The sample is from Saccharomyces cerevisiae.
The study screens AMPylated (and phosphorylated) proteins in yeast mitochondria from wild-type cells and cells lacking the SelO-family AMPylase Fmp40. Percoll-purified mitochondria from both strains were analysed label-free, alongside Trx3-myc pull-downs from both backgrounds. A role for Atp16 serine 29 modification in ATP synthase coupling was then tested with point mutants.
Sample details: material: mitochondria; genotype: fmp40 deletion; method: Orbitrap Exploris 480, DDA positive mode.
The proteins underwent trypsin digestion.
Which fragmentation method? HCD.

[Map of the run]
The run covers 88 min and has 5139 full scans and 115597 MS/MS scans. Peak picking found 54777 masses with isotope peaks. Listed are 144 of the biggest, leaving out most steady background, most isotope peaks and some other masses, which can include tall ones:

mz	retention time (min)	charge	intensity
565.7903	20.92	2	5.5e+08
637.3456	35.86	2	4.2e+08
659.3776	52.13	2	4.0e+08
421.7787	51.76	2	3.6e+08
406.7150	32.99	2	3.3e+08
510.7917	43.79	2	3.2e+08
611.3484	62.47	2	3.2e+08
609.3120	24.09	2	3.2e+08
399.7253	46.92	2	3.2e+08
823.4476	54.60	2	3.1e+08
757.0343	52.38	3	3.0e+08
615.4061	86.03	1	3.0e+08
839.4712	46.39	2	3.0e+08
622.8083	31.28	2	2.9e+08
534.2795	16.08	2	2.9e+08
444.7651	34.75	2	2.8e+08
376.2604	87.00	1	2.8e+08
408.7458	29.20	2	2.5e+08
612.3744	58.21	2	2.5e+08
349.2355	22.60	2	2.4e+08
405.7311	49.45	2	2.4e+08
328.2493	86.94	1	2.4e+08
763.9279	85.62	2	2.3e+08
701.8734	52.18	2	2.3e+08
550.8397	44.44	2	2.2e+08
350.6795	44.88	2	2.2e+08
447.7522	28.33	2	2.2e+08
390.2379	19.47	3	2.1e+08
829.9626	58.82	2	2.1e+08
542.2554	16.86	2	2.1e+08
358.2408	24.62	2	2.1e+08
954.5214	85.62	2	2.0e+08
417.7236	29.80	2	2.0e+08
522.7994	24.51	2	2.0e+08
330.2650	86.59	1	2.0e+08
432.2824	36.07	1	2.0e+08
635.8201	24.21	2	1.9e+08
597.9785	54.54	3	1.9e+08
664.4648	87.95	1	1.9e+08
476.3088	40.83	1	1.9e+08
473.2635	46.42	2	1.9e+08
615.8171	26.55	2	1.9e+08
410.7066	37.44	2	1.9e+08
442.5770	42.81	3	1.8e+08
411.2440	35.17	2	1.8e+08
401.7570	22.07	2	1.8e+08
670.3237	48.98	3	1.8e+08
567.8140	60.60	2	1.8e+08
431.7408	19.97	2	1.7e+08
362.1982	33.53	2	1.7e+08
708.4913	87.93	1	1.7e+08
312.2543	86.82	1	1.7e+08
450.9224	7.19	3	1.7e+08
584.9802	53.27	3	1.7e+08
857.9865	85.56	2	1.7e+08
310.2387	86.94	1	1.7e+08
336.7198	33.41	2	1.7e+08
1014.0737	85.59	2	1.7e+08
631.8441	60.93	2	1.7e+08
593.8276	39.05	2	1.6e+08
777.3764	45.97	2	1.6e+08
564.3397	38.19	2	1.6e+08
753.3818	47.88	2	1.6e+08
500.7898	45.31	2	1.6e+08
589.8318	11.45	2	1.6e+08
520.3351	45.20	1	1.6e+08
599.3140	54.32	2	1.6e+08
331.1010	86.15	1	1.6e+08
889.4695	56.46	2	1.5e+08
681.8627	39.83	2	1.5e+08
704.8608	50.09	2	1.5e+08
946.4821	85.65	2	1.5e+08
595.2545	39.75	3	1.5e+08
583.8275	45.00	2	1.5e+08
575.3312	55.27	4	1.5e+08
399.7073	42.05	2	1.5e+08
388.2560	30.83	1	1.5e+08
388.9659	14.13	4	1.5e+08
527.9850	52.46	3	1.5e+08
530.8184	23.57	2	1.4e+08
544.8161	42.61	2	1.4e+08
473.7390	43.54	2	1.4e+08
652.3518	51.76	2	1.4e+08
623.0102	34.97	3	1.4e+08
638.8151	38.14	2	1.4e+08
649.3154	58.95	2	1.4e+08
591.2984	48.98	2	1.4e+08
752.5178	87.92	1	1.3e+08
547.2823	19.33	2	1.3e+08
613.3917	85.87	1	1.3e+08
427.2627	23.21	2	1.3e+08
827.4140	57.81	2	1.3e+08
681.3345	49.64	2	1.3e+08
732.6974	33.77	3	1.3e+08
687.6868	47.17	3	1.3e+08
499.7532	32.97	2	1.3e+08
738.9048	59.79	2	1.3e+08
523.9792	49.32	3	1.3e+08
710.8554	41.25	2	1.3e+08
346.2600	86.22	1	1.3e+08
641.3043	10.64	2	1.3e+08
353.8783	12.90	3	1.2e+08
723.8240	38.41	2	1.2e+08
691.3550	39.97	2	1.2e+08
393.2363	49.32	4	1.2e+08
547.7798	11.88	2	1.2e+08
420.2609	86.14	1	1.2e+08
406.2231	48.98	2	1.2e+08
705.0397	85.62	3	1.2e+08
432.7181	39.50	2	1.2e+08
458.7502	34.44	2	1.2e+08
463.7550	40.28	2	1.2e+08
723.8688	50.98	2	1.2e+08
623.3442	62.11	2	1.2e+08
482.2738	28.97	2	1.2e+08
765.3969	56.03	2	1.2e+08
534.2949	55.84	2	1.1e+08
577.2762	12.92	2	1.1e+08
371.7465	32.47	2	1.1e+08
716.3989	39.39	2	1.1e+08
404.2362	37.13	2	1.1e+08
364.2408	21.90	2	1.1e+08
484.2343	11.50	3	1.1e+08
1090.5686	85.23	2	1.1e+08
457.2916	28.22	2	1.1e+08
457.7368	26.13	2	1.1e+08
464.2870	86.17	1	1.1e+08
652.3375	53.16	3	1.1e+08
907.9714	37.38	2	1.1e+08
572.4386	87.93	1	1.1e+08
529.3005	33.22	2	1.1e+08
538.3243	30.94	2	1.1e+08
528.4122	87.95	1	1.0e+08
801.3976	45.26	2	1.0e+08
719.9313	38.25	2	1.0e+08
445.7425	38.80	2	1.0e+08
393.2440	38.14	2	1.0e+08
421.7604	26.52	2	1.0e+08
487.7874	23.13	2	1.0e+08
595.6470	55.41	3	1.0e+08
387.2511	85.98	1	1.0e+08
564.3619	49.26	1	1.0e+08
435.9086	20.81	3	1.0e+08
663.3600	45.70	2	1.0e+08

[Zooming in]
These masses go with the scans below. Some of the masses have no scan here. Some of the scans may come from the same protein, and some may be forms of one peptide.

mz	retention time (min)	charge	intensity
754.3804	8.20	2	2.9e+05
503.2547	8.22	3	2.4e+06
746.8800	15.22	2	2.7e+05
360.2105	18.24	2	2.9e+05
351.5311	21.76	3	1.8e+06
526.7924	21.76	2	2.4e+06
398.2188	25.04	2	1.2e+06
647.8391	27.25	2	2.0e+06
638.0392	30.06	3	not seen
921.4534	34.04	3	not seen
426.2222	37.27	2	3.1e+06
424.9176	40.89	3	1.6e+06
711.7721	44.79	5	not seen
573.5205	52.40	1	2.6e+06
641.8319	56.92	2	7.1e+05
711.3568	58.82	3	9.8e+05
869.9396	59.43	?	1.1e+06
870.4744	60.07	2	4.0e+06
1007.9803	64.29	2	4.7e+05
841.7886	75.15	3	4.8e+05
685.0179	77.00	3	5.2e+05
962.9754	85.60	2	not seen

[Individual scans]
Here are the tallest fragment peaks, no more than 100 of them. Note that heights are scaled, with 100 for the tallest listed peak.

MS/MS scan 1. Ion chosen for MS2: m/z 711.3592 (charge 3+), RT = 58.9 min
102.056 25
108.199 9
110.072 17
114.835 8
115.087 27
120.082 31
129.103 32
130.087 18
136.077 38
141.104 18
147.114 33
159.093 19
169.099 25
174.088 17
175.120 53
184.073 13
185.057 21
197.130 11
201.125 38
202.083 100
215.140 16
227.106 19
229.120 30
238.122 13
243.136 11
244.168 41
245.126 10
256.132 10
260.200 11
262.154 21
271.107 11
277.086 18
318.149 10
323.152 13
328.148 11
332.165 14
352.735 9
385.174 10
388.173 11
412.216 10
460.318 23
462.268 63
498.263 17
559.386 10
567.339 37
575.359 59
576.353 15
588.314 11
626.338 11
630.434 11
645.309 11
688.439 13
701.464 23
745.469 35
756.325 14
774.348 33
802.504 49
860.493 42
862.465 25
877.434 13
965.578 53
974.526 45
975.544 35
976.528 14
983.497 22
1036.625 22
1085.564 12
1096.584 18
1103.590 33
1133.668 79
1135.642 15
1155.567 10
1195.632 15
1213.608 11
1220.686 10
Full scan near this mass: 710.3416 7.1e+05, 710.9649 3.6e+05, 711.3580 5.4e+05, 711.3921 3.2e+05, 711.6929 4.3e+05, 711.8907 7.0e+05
Fragment matches:
m/z 175.120: y1
m/z 262.154: y2
m/z 462.268: y4
m/z 575.359: y5
m/z 688.439: y6
m/z 745.469: y7
m/z 860.493: y8
m/z 974.526: y9
m/z 1103.590: y10
m/z 245.126: y2-NH3
m/z 1085.564: y10-H2O
m/z 115.087: a2
m/z 318.149: int(GIM[Oxidation])
m/z 385.174: int(PETG)
m/z 498.263: int(PETGI)
m/z 102.056: imm E
Assignment: AAPETGIM[Oxidation]ELENN[Deamidated]GLITVSR
Confidence: 85%
Alternatives: AAP[Oxidation]ETGIMELENN[Deamidated]GLITVSR, probability 5%
Positional isomers that this scan does not fully resolve.
From: Mitochondrial escape protein 2 (YME2, P32843)

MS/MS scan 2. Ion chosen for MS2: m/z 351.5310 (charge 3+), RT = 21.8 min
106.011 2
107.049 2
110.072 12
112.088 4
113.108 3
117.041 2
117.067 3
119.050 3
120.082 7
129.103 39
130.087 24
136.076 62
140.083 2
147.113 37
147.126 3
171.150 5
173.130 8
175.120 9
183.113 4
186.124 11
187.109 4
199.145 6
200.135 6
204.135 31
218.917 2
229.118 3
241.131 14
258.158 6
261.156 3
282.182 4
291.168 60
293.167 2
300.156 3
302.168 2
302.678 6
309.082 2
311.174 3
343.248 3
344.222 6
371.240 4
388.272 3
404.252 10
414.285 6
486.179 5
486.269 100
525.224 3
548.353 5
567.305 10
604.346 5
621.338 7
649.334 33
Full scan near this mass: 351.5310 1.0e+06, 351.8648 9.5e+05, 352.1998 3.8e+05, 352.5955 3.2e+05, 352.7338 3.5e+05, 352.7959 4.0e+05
Fragment matches:
m/z 147.113: y1
m/z 204.135: y2
m/z 291.168: y3
m/z 404.252: y4
m/z 258.158: b2
m/z 371.240: b3
m/z 186.124: b3++
m/z 486.269: b4
m/z 649.334: b5
m/z 129.103: y1-H2O
m/z 130.087: y1-NH3
m/z 187.109: y2-NH3
m/z 241.131: b2-NH3
m/z 343.248: a3
m/z 621.338: a5
m/z 229.118: int(LD)
m/z 112.088: imm R-NH3
m/z 136.076: imm Y
Assignment: TRLDYLSGK
Confidence: 99%
From: Mitochondrial escape protein 2 (YME2, P32843)

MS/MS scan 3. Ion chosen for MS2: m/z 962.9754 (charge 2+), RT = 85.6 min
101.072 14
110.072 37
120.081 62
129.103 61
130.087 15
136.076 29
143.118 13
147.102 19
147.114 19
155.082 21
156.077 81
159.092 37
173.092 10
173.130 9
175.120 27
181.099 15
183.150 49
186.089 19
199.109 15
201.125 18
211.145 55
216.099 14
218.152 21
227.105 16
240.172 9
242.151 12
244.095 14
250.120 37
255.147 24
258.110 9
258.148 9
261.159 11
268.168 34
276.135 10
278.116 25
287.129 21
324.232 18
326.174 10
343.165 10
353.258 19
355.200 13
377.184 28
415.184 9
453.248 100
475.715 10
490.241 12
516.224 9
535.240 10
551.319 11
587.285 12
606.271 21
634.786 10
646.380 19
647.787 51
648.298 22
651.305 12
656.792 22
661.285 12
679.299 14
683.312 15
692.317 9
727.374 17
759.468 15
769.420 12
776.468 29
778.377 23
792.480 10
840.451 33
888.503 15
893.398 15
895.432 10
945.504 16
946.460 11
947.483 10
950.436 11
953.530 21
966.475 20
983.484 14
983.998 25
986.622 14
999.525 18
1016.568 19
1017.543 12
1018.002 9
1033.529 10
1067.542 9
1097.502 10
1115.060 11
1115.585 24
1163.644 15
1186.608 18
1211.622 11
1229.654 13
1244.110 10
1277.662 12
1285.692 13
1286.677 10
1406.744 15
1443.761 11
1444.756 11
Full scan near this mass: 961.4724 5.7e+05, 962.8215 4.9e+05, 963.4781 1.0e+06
Fragment matches:
m/z 147.114: y1
m/z 261.159: y2
m/z 587.285: y4
m/z 278.116: b2
m/z 377.184: b3
m/z 947.483: b8
m/z 129.103: y1-H2O
m/z 130.087: y1-NH3
m/z 250.120: a2
m/z 101.072: imm Q
m/z 136.076: imm Y
Assignment: NYVLSQLEDYLYYNK
Confidence: 90%
From: Mitochondrial escape protein 2 (YME2, P32843)

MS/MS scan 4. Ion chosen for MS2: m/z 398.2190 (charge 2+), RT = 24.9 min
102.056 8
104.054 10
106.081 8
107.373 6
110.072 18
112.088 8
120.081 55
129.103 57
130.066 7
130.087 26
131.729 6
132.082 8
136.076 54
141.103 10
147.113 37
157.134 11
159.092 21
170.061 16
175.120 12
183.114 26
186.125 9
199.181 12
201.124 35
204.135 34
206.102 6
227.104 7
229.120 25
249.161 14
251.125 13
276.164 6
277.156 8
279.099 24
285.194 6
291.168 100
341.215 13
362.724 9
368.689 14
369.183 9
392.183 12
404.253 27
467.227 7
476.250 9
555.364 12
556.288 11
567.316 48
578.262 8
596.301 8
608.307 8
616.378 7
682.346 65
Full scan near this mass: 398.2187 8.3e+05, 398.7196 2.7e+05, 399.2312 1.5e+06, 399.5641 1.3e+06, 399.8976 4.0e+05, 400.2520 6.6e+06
Against scan 2, this peptide measures about 257.15 Da lighter. The peaks in common include scan 2's y1, y2, y3 and y4. Moved by the same mass: scan 2's b4 to 229.120 (b2 here), b5 to 392.183 (b3 here).
Fragment matches:
m/z 147.113: y1
m/z 204.135: y2
m/z 291.168: y3
m/z 404.253: y4
m/z 567.316: y5
m/z 682.346: y6
m/z 229.120: b2
m/z 392.183: b3
m/z 129.103: y1-H2O
m/z 130.087: y1-NH3
m/z 186.125: y2-H2O
m/z 201.124: a2
m/z 249.161: int(YL-CO)
m/z 277.156: int(YL)
m/z 279.099: int(DY)
m/z 136.076: imm Y
Assignment: LDYLSGK
Confidence: 99%
From: Mitochondrial escape protein 2 (YME2, P32843)

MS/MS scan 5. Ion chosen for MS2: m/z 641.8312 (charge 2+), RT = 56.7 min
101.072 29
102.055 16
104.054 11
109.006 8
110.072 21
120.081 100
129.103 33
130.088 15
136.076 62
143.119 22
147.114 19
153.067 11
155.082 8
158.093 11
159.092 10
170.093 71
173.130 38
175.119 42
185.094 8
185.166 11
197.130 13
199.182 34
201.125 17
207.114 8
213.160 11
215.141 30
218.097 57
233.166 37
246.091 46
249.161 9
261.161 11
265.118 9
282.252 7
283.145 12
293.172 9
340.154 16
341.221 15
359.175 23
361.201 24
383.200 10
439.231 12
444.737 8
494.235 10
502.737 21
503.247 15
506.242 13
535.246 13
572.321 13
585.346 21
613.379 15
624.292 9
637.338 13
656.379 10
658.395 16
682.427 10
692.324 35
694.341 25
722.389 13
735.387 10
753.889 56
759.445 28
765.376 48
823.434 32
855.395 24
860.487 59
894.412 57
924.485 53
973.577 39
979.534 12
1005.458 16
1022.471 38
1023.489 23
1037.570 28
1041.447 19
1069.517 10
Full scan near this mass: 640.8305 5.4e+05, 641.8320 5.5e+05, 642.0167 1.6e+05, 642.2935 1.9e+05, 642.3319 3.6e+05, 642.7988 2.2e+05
Fragment matches:
m/z 175.119: y1
m/z 722.389: y6
m/z 823.434: y7
m/z 924.485: y8
m/z 1037.570: y9
m/z 246.091: b2
m/z 359.175: b3
m/z 158.093: y1-NH3
m/z 860.487: y8-CH4SO
m/z 973.577: y9-CH4SO
m/z 218.097: a2
m/z 104.054: imm M
Assignment: NMLTTSLM[Oxidation]SIR
Confidence: 99%
From: Mitochondrial escape protein 2 (YME2, P32843)

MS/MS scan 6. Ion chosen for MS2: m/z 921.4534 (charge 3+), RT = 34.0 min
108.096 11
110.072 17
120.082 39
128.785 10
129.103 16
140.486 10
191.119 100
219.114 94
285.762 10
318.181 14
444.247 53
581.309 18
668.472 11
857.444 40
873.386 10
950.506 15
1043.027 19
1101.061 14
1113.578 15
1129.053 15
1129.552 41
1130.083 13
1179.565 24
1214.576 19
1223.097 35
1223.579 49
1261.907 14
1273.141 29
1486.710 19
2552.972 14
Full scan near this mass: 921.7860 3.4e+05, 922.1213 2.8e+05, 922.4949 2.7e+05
Fragment matches:
m/z 444.247: y4
m/z 581.309: y5
m/z 950.506: y8
m/z 1113.578: y9
m/z 1486.710: y12
m/z 857.444: y14++
m/z 1043.027: y18++
m/z 1129.053: y20++
m/z 1179.565: y21++
m/z 1223.097: y22++
m/z 219.114: b2
m/z 318.181: b3
m/z 129.103: y1-H2O
m/z 1214.576: y22-NH3++
m/z 191.119: a2
m/z 110.072: imm H
m/z 120.082: imm F
Assignment: AFVSTGDGTVNVKEEDYLQQHPEAK
Confidence: 90%
From: Mitochondrial escape protein 2 (YME2, P32843)

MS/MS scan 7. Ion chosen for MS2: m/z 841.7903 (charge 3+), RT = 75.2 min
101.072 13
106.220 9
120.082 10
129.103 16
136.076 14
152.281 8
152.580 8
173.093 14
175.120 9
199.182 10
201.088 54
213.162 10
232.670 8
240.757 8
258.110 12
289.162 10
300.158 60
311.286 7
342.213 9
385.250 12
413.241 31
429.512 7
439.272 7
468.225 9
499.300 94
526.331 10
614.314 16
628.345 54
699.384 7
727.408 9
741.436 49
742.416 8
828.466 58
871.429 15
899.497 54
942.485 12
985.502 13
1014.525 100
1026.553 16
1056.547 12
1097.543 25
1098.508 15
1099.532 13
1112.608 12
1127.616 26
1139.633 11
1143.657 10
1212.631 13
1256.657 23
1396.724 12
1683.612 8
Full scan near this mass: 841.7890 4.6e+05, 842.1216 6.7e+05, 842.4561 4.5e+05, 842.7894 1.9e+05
Fragment matches:
m/z 175.120: y1
m/z 289.162: y3
m/z 499.300: y5
m/z 628.345: y6
m/z 741.436: y7
m/z 828.466: y8
m/z 899.497: y9
m/z 1014.525: y10
m/z 1127.616: y11
m/z 1256.657: y12
m/z 942.485: y17++
m/z 1112.608: y20++
m/z 201.088: b2
m/z 300.158: b3
m/z 413.241: b4
m/z 526.331: b5
m/z 1026.553: b9
m/z 1139.633: b10
m/z 1396.724: b12
m/z 173.093: a2
m/z 385.250: a4
m/z 213.162: int(VI)
m/z 258.110: int(QE)
m/z 101.072: imm Q
Assignment: AEVILNEKELQEIDASLEPLGGR
Confidence: 90%
From: Mitochondrial escape protein 2 (YME2, P32843)

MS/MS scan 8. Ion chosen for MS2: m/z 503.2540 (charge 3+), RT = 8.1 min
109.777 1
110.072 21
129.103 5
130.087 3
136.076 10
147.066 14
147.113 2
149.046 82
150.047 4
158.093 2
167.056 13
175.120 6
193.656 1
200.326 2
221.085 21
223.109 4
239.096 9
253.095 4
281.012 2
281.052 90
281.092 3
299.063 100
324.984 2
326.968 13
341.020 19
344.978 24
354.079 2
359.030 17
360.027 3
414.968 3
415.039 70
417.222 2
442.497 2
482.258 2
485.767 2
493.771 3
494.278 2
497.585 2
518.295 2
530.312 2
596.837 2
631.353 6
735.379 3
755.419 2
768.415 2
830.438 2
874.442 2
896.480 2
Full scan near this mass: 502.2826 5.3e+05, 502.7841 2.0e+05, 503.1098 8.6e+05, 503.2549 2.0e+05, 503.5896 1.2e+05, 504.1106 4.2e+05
Fragment matches:
m/z 175.120: y1
m/z 417.222: y3
m/z 530.312: y4
m/z 631.353: y5
m/z 768.415: y6
m/z 896.480: y7
m/z 253.095: b2
m/z 158.093: y1-NH3
m/z 497.585: prec-NH3+++
m/z 110.072: imm H
Assignment: HDLVM[Oxidation]QHTLQNR
Confidence: 90%
From: Mitochondrial escape protein 2 (YME2, P32843)

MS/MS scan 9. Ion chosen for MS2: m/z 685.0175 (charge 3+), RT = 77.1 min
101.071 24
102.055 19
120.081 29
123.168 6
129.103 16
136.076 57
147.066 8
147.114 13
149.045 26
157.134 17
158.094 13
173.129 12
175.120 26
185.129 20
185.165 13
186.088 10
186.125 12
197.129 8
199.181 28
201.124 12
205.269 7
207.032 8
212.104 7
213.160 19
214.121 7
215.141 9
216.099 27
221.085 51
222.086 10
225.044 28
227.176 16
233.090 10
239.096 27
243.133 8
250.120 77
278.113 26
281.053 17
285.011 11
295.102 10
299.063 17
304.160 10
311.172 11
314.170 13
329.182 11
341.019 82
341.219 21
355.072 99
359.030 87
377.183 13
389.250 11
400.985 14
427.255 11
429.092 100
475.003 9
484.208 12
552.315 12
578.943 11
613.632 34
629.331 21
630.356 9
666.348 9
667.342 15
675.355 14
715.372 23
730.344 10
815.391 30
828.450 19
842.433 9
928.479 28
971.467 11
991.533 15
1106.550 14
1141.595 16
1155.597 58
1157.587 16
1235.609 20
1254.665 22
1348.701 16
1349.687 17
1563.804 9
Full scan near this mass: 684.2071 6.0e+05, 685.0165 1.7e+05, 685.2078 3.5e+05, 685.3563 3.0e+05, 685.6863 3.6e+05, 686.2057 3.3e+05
Compared with scan 3, the neutral mass is about 128.09 Da heavier. Shared peaks include scan 3's b2, b3 and y1. Shifted by that mass: that scan's y2 to 389.250 (y3 here), y4 to 715.372 (y5 here).
Fragment matches:
m/z 147.114: y1
m/z 389.250: y3
m/z 552.315: y4
m/z 715.372: y5
m/z 828.450: y6
m/z 991.533: y7
m/z 1106.550: y8
m/z 1235.609: y9
m/z 1348.701: y10
m/z 278.113: b2
m/z 377.183: b3
m/z 129.103: y1-H2O
m/z 250.120: a2
m/z 101.071: imm Q
m/z 102.055: imm E
m/z 136.076: imm Y
Assignment: NYVLSQLEDYLYYNKK
Confidence: 99%
From: Mitochondrial escape protein 2 (YME2, P32843)

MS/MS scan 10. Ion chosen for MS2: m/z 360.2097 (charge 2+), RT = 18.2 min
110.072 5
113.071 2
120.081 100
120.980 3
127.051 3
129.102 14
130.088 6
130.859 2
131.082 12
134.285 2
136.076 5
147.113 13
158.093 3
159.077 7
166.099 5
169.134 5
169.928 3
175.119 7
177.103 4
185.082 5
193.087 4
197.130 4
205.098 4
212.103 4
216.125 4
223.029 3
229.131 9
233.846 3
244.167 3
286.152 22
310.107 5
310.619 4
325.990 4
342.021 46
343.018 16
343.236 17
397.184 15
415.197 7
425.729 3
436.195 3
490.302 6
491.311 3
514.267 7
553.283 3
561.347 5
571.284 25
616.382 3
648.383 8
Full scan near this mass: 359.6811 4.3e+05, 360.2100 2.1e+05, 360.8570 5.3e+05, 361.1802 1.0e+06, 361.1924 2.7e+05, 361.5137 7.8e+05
Fragment matches:
m/z 147.113: y1
m/z 343.236: y3
m/z 490.302: y4
m/z 561.347: y5
m/z 648.383: y6
m/z 159.077: b2
m/z 129.102: y1-H2O
m/z 130.088: y1-NH3
m/z 212.103: b3-H2O
m/z 131.082: a2
m/z 120.081: imm F
Assignment: ASAFPVK
Confidence: 98%
From: Mitochondrial escape protein 2 (YME2, P32843)

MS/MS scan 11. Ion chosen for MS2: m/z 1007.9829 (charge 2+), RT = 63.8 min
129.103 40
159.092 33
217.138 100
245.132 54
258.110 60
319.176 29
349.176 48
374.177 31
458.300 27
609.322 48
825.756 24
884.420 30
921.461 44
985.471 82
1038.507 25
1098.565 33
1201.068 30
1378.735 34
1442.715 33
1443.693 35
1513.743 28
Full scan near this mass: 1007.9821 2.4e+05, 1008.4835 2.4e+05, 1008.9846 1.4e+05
Fragment matches:
m/z 349.176: y3
m/z 609.322: y5
m/z 884.420: y7
m/z 985.471: y8
m/z 1098.565: y9
m/z 1442.715: y12
m/z 1513.743: y13
m/z 245.132: b2
m/z 374.177: b3
m/z 129.103: y1-H2O
m/z 217.138: a2
m/z 258.110: int(EQ)
Assignment: MIEQASEQITQM[Oxidation]FLSDK
Confidence: 99%
From: Mitochondrial escape protein 2 (YME2, P32843)

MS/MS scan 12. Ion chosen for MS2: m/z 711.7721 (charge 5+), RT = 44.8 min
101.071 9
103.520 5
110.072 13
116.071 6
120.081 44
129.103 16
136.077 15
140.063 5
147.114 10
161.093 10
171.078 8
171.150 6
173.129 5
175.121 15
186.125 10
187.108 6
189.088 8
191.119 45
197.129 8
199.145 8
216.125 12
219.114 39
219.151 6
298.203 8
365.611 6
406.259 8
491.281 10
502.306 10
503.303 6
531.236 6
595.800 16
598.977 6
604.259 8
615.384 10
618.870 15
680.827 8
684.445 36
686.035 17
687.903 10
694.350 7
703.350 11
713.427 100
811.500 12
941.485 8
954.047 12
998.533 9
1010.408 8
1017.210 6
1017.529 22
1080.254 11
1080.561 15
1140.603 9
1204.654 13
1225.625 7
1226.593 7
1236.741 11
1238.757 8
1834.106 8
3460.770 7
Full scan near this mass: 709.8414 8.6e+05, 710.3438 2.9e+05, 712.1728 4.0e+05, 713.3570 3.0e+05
Fragment matches:
m/z 175.121: y1
m/z 502.306: y4
m/z 615.384: y5
m/z 811.500: y7
m/z 406.259: y7++
m/z 1236.741: y11
m/z 618.870: y11++
m/z 1017.210: y27+++
m/z 219.114: b2
m/z 703.350: b14++
m/z 694.350: b14-H2O++
m/z 191.119: a2
m/z 101.071: imm Q
m/z 110.072: imm H
m/z 120.081: imm F
m/z 136.077: imm Y
Assignment: AFVSTGDGTVNVKEEDYLQQHPEAKPVIVIDR
Confidence: 90%
From: Mitochondrial escape protein 2 (YME2, P32843)

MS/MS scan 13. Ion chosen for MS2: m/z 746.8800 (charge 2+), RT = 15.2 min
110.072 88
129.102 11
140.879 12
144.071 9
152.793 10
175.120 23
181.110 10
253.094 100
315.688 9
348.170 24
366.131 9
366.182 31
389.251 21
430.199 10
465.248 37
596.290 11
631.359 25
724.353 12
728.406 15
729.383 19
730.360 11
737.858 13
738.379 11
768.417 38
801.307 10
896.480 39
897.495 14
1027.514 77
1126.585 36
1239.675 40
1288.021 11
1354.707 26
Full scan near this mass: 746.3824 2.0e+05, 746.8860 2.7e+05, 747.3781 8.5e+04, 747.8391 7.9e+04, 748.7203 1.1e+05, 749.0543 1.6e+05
Fragment matches:
m/z 175.120: y1
m/z 631.359: y5
m/z 768.417: y6
m/z 896.480: y7
m/z 1027.514: y8
m/z 1126.585: y9
m/z 1239.675: y10
m/z 1354.707: y11
m/z 253.094: b2
m/z 366.182: b3
m/z 465.248: b4
m/z 596.290: b5
m/z 724.353: b6
m/z 348.170: b3-H2O
m/z 737.858: prec-NH3++
m/z 110.072: imm H
Assignment: HDLVMQHTLQNR selected as M+1
Confidence: 99%
From: Mitochondrial escape protein 2 (YME2, P32843)

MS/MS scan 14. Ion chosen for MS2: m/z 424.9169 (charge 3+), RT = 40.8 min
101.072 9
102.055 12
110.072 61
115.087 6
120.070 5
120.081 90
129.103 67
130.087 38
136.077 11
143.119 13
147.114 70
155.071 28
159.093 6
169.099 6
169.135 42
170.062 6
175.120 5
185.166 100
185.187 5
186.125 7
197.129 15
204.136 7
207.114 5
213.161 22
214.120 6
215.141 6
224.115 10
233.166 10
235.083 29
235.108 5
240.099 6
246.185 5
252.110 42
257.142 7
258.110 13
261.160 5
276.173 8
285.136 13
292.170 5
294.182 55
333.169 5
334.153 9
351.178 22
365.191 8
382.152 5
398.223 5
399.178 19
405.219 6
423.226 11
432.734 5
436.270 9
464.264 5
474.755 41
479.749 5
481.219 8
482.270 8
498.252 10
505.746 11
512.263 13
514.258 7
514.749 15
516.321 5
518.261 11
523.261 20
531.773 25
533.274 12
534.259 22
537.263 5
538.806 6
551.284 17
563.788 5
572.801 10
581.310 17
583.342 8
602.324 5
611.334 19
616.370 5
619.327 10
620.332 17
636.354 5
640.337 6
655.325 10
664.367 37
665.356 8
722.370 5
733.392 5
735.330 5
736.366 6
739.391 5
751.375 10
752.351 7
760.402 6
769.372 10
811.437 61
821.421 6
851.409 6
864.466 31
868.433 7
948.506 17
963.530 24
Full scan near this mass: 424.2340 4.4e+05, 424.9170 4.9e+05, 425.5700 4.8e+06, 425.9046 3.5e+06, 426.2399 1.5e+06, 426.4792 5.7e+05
Fragment matches:
m/z 147.114: y1
m/z 204.136: y2
m/z 636.354: y5
m/z 751.375: y6
m/z 864.466: y7
m/z 432.734: y7++
m/z 963.530: y8
m/z 482.270: y8++
m/z 538.806: y9++
m/z 197.129: b2
m/z 129.103: y1-H2O
m/z 130.087: y1-NH3
m/z 186.125: y2-H2O
m/z 619.327: y5-NH3
m/z 169.135: a2
m/z 102.055: imm E
m/z 120.081: imm F
Assignment: PVIVIDRFEGK
Confidence: 99%
From: Mitochondrial escape protein 2 (YME2, P32843)

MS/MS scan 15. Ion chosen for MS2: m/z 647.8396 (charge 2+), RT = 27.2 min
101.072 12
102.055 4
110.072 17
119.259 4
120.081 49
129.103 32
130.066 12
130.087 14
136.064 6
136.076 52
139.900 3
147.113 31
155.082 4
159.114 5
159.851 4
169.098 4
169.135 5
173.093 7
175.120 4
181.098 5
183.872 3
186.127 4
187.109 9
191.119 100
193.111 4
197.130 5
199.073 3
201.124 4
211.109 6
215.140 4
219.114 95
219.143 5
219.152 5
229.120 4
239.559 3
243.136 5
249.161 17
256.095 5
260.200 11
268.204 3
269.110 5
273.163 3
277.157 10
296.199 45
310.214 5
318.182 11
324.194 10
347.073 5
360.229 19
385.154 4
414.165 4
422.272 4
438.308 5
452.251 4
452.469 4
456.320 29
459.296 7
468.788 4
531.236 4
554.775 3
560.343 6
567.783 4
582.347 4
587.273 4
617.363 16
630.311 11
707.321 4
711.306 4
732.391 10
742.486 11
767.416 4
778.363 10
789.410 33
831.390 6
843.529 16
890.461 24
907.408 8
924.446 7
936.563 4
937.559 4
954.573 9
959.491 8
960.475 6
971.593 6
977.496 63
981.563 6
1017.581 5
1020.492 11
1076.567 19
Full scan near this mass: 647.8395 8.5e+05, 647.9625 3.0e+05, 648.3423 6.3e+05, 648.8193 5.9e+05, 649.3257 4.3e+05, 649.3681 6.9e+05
Fragment matches:
m/z 147.113: y1
m/z 360.229: y3
m/z 459.296: y4
m/z 560.343: y5
m/z 617.363: y6
m/z 732.391: y7
m/z 789.410: y8
m/z 890.461: y9
m/z 977.496: y10
m/z 1076.567: y11
m/z 219.114: b2
m/z 318.182: b3
m/z 129.103: y1-H2O
m/z 130.087: y1-NH3
m/z 959.491: y10-H2O
m/z 960.475: y10-NH3
m/z 191.119: a2
m/z 159.114: int(VS-CO)
m/z 169.098: int(VS-H2O)
m/z 187.109: int(VS)
m/z 201.124: int(TV)
m/z 120.081: imm F
Assignment: AFVSTGDGTVNVK
Confidence: 99%
From: Mitochondrial escape protein 2 (YME2, P32843)

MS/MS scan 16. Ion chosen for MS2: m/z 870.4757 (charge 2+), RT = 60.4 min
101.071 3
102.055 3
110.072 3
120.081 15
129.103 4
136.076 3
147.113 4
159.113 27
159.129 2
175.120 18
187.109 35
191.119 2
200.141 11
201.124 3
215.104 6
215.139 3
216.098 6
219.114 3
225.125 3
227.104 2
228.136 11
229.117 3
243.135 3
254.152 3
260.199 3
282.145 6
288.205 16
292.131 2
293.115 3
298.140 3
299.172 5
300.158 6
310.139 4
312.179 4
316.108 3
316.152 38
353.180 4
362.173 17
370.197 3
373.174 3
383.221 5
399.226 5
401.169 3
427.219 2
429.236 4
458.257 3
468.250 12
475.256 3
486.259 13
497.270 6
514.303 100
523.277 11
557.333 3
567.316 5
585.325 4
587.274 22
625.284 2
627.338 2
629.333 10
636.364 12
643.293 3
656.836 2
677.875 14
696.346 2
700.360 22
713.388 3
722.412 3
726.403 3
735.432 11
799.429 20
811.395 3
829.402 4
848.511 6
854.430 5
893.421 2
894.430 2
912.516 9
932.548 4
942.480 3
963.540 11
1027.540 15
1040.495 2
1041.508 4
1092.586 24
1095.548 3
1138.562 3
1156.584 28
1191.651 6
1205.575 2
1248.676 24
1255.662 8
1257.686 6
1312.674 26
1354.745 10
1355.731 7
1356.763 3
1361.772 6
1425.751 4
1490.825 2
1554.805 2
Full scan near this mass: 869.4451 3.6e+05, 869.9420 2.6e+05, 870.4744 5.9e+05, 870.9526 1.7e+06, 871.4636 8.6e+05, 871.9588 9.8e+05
Fragment matches:
m/z 147.113: y1
m/z 260.199: y2
m/z 722.412: y6
m/z 932.548: y8
m/z 1257.686: y11
m/z 1354.745: y12
m/z 677.875: y12++
m/z 228.136: b2
m/z 299.172: b3
m/z 129.103: y1-H2O
m/z 282.145: b3-NH3
m/z 200.141: a2
m/z 102.055: imm E
m/z 136.076: imm Y
Assignment: NLASPPNNPIYGLELK
Confidence: 90%
From: Mitochondrial escape protein 2 (YME2, P32843)

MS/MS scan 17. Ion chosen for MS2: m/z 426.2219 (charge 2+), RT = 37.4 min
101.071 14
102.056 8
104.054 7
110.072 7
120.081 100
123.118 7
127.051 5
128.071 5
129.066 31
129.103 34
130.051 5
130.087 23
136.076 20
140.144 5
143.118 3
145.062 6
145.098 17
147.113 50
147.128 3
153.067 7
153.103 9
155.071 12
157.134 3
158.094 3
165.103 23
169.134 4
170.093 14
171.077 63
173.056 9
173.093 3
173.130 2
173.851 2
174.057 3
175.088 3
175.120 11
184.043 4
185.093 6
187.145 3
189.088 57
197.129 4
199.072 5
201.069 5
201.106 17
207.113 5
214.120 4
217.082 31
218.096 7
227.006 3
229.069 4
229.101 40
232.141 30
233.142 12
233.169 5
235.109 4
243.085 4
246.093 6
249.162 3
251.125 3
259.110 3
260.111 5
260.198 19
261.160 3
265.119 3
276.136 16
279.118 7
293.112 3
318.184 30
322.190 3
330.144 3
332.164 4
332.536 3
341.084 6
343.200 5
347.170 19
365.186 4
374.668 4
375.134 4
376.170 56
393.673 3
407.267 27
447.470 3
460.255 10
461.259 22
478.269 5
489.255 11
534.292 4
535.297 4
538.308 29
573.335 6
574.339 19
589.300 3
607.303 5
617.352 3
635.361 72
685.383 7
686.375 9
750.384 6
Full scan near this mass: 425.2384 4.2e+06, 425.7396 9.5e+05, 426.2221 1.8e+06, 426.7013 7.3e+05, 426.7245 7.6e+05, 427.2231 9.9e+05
Fragment matches:
m/z 147.113: y1
m/z 260.198: y2
m/z 407.267: y3
m/z 538.308: y4
m/z 635.361: y5
m/z 318.184: y5++
m/z 750.384: y6
m/z 217.082: b2
m/z 129.103: y1-H2O
m/z 130.087: y1-NH3
m/z 199.072: b2-H2O
m/z 189.088: a2
m/z 376.170: int(PMF)
m/z 489.255: int(PMFL)
m/z 104.054: imm M
m/z 120.081: imm F
Assignment: TDPMFLK
Confidence: 99%
From: Mitochondrial escape protein 2 (YME2, P32843)

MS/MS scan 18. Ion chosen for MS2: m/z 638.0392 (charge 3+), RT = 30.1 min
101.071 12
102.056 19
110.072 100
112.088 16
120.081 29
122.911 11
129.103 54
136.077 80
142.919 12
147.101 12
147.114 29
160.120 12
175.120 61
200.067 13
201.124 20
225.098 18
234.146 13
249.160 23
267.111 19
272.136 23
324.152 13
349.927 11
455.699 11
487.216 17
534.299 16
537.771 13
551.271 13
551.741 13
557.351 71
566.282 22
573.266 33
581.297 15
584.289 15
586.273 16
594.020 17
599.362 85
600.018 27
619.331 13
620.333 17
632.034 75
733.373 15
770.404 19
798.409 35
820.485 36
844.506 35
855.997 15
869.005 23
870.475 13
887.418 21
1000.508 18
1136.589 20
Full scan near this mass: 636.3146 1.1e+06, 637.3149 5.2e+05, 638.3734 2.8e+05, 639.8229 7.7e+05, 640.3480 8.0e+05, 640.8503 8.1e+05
Fragment matches:
m/z 175.120: y1
m/z 844.506: y7
m/z 557.351: y9++
m/z 820.485: y14++
m/z 599.362: y15+++
m/z 272.136: b2
m/z 798.409: b7
m/z 534.299: b9++
m/z 869.005: b15++
m/z 632.034: prec-NH3+++
m/z 101.071: imm Q
m/z 102.056: imm E
m/z 112.088: imm R-NH3
m/z 136.077: imm Y
Assignment: DRGVLQEIRPAKPLYR selected as M+1
Confidence: 50%
From: Mitochondrial escape protein 2 (YME2, P32843), if the peptide is right

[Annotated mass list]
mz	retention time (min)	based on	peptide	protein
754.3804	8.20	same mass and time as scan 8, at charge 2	HDLVM[Oxidation]QHTLQNR	YME2
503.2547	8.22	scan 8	HDLVM[Oxidation]QHTLQNR	YME2
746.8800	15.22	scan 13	HDLVMQHTLQNR selected as M+1	YME2
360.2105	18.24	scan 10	ASAFPVK	YME2
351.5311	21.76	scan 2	TRLDYLSGK	YME2
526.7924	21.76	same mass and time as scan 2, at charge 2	TRLDYLSGK	YME2
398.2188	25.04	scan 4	LDYLSGK	YME2
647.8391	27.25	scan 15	AFVSTGDGTVNVK	YME2
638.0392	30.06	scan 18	DRGVLQEIRPAKPLYR selected as M+1 (only a guess)	YME2, if the peptide is right
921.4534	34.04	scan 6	AFVSTGDGTVNVKEEDYLQQHPEAK	YME2
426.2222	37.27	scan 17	TDPMFLK	YME2
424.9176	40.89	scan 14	PVIVIDRFEGK	YME2
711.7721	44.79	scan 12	AFVSTGDGTVNVKEEDYLQQHPEAKPVIVIDR	YME2
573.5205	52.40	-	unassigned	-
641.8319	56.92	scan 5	NMLTTSLM[Oxidation]SIR	YME2
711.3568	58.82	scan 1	AAPETGIM[Oxidation]ELENN[Deamidated]GLITVSR (site uncertain)	YME2
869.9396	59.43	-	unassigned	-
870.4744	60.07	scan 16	NLASPPNNPIYGLELK	YME2
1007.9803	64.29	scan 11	MIEQASEQITQM[Oxidation]FLSDK	YME2
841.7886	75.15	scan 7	AEVILNEKELQEIDASLEPLGGR	YME2
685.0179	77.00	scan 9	NYVLSQLEDYLYYNKK	YME2
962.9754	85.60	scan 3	NYVLSQLEDYLYYNK	YME2

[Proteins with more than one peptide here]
- Scans 1, 2, 3, 4, 5, 6, 7, 8, 9, 10, 11, 12, 13, 14, 15, 16 and 17: 16 peptides of Mitochondrial escape protein 2 (YME2, P32843). These scans cover residues 114-129, 178-184, 394-405, 421-427, 473-483, 492-527, 590-605, 637-659, 683-699, 734-753 and 822-830 of its 850 residues. Scan 18 may belong here too.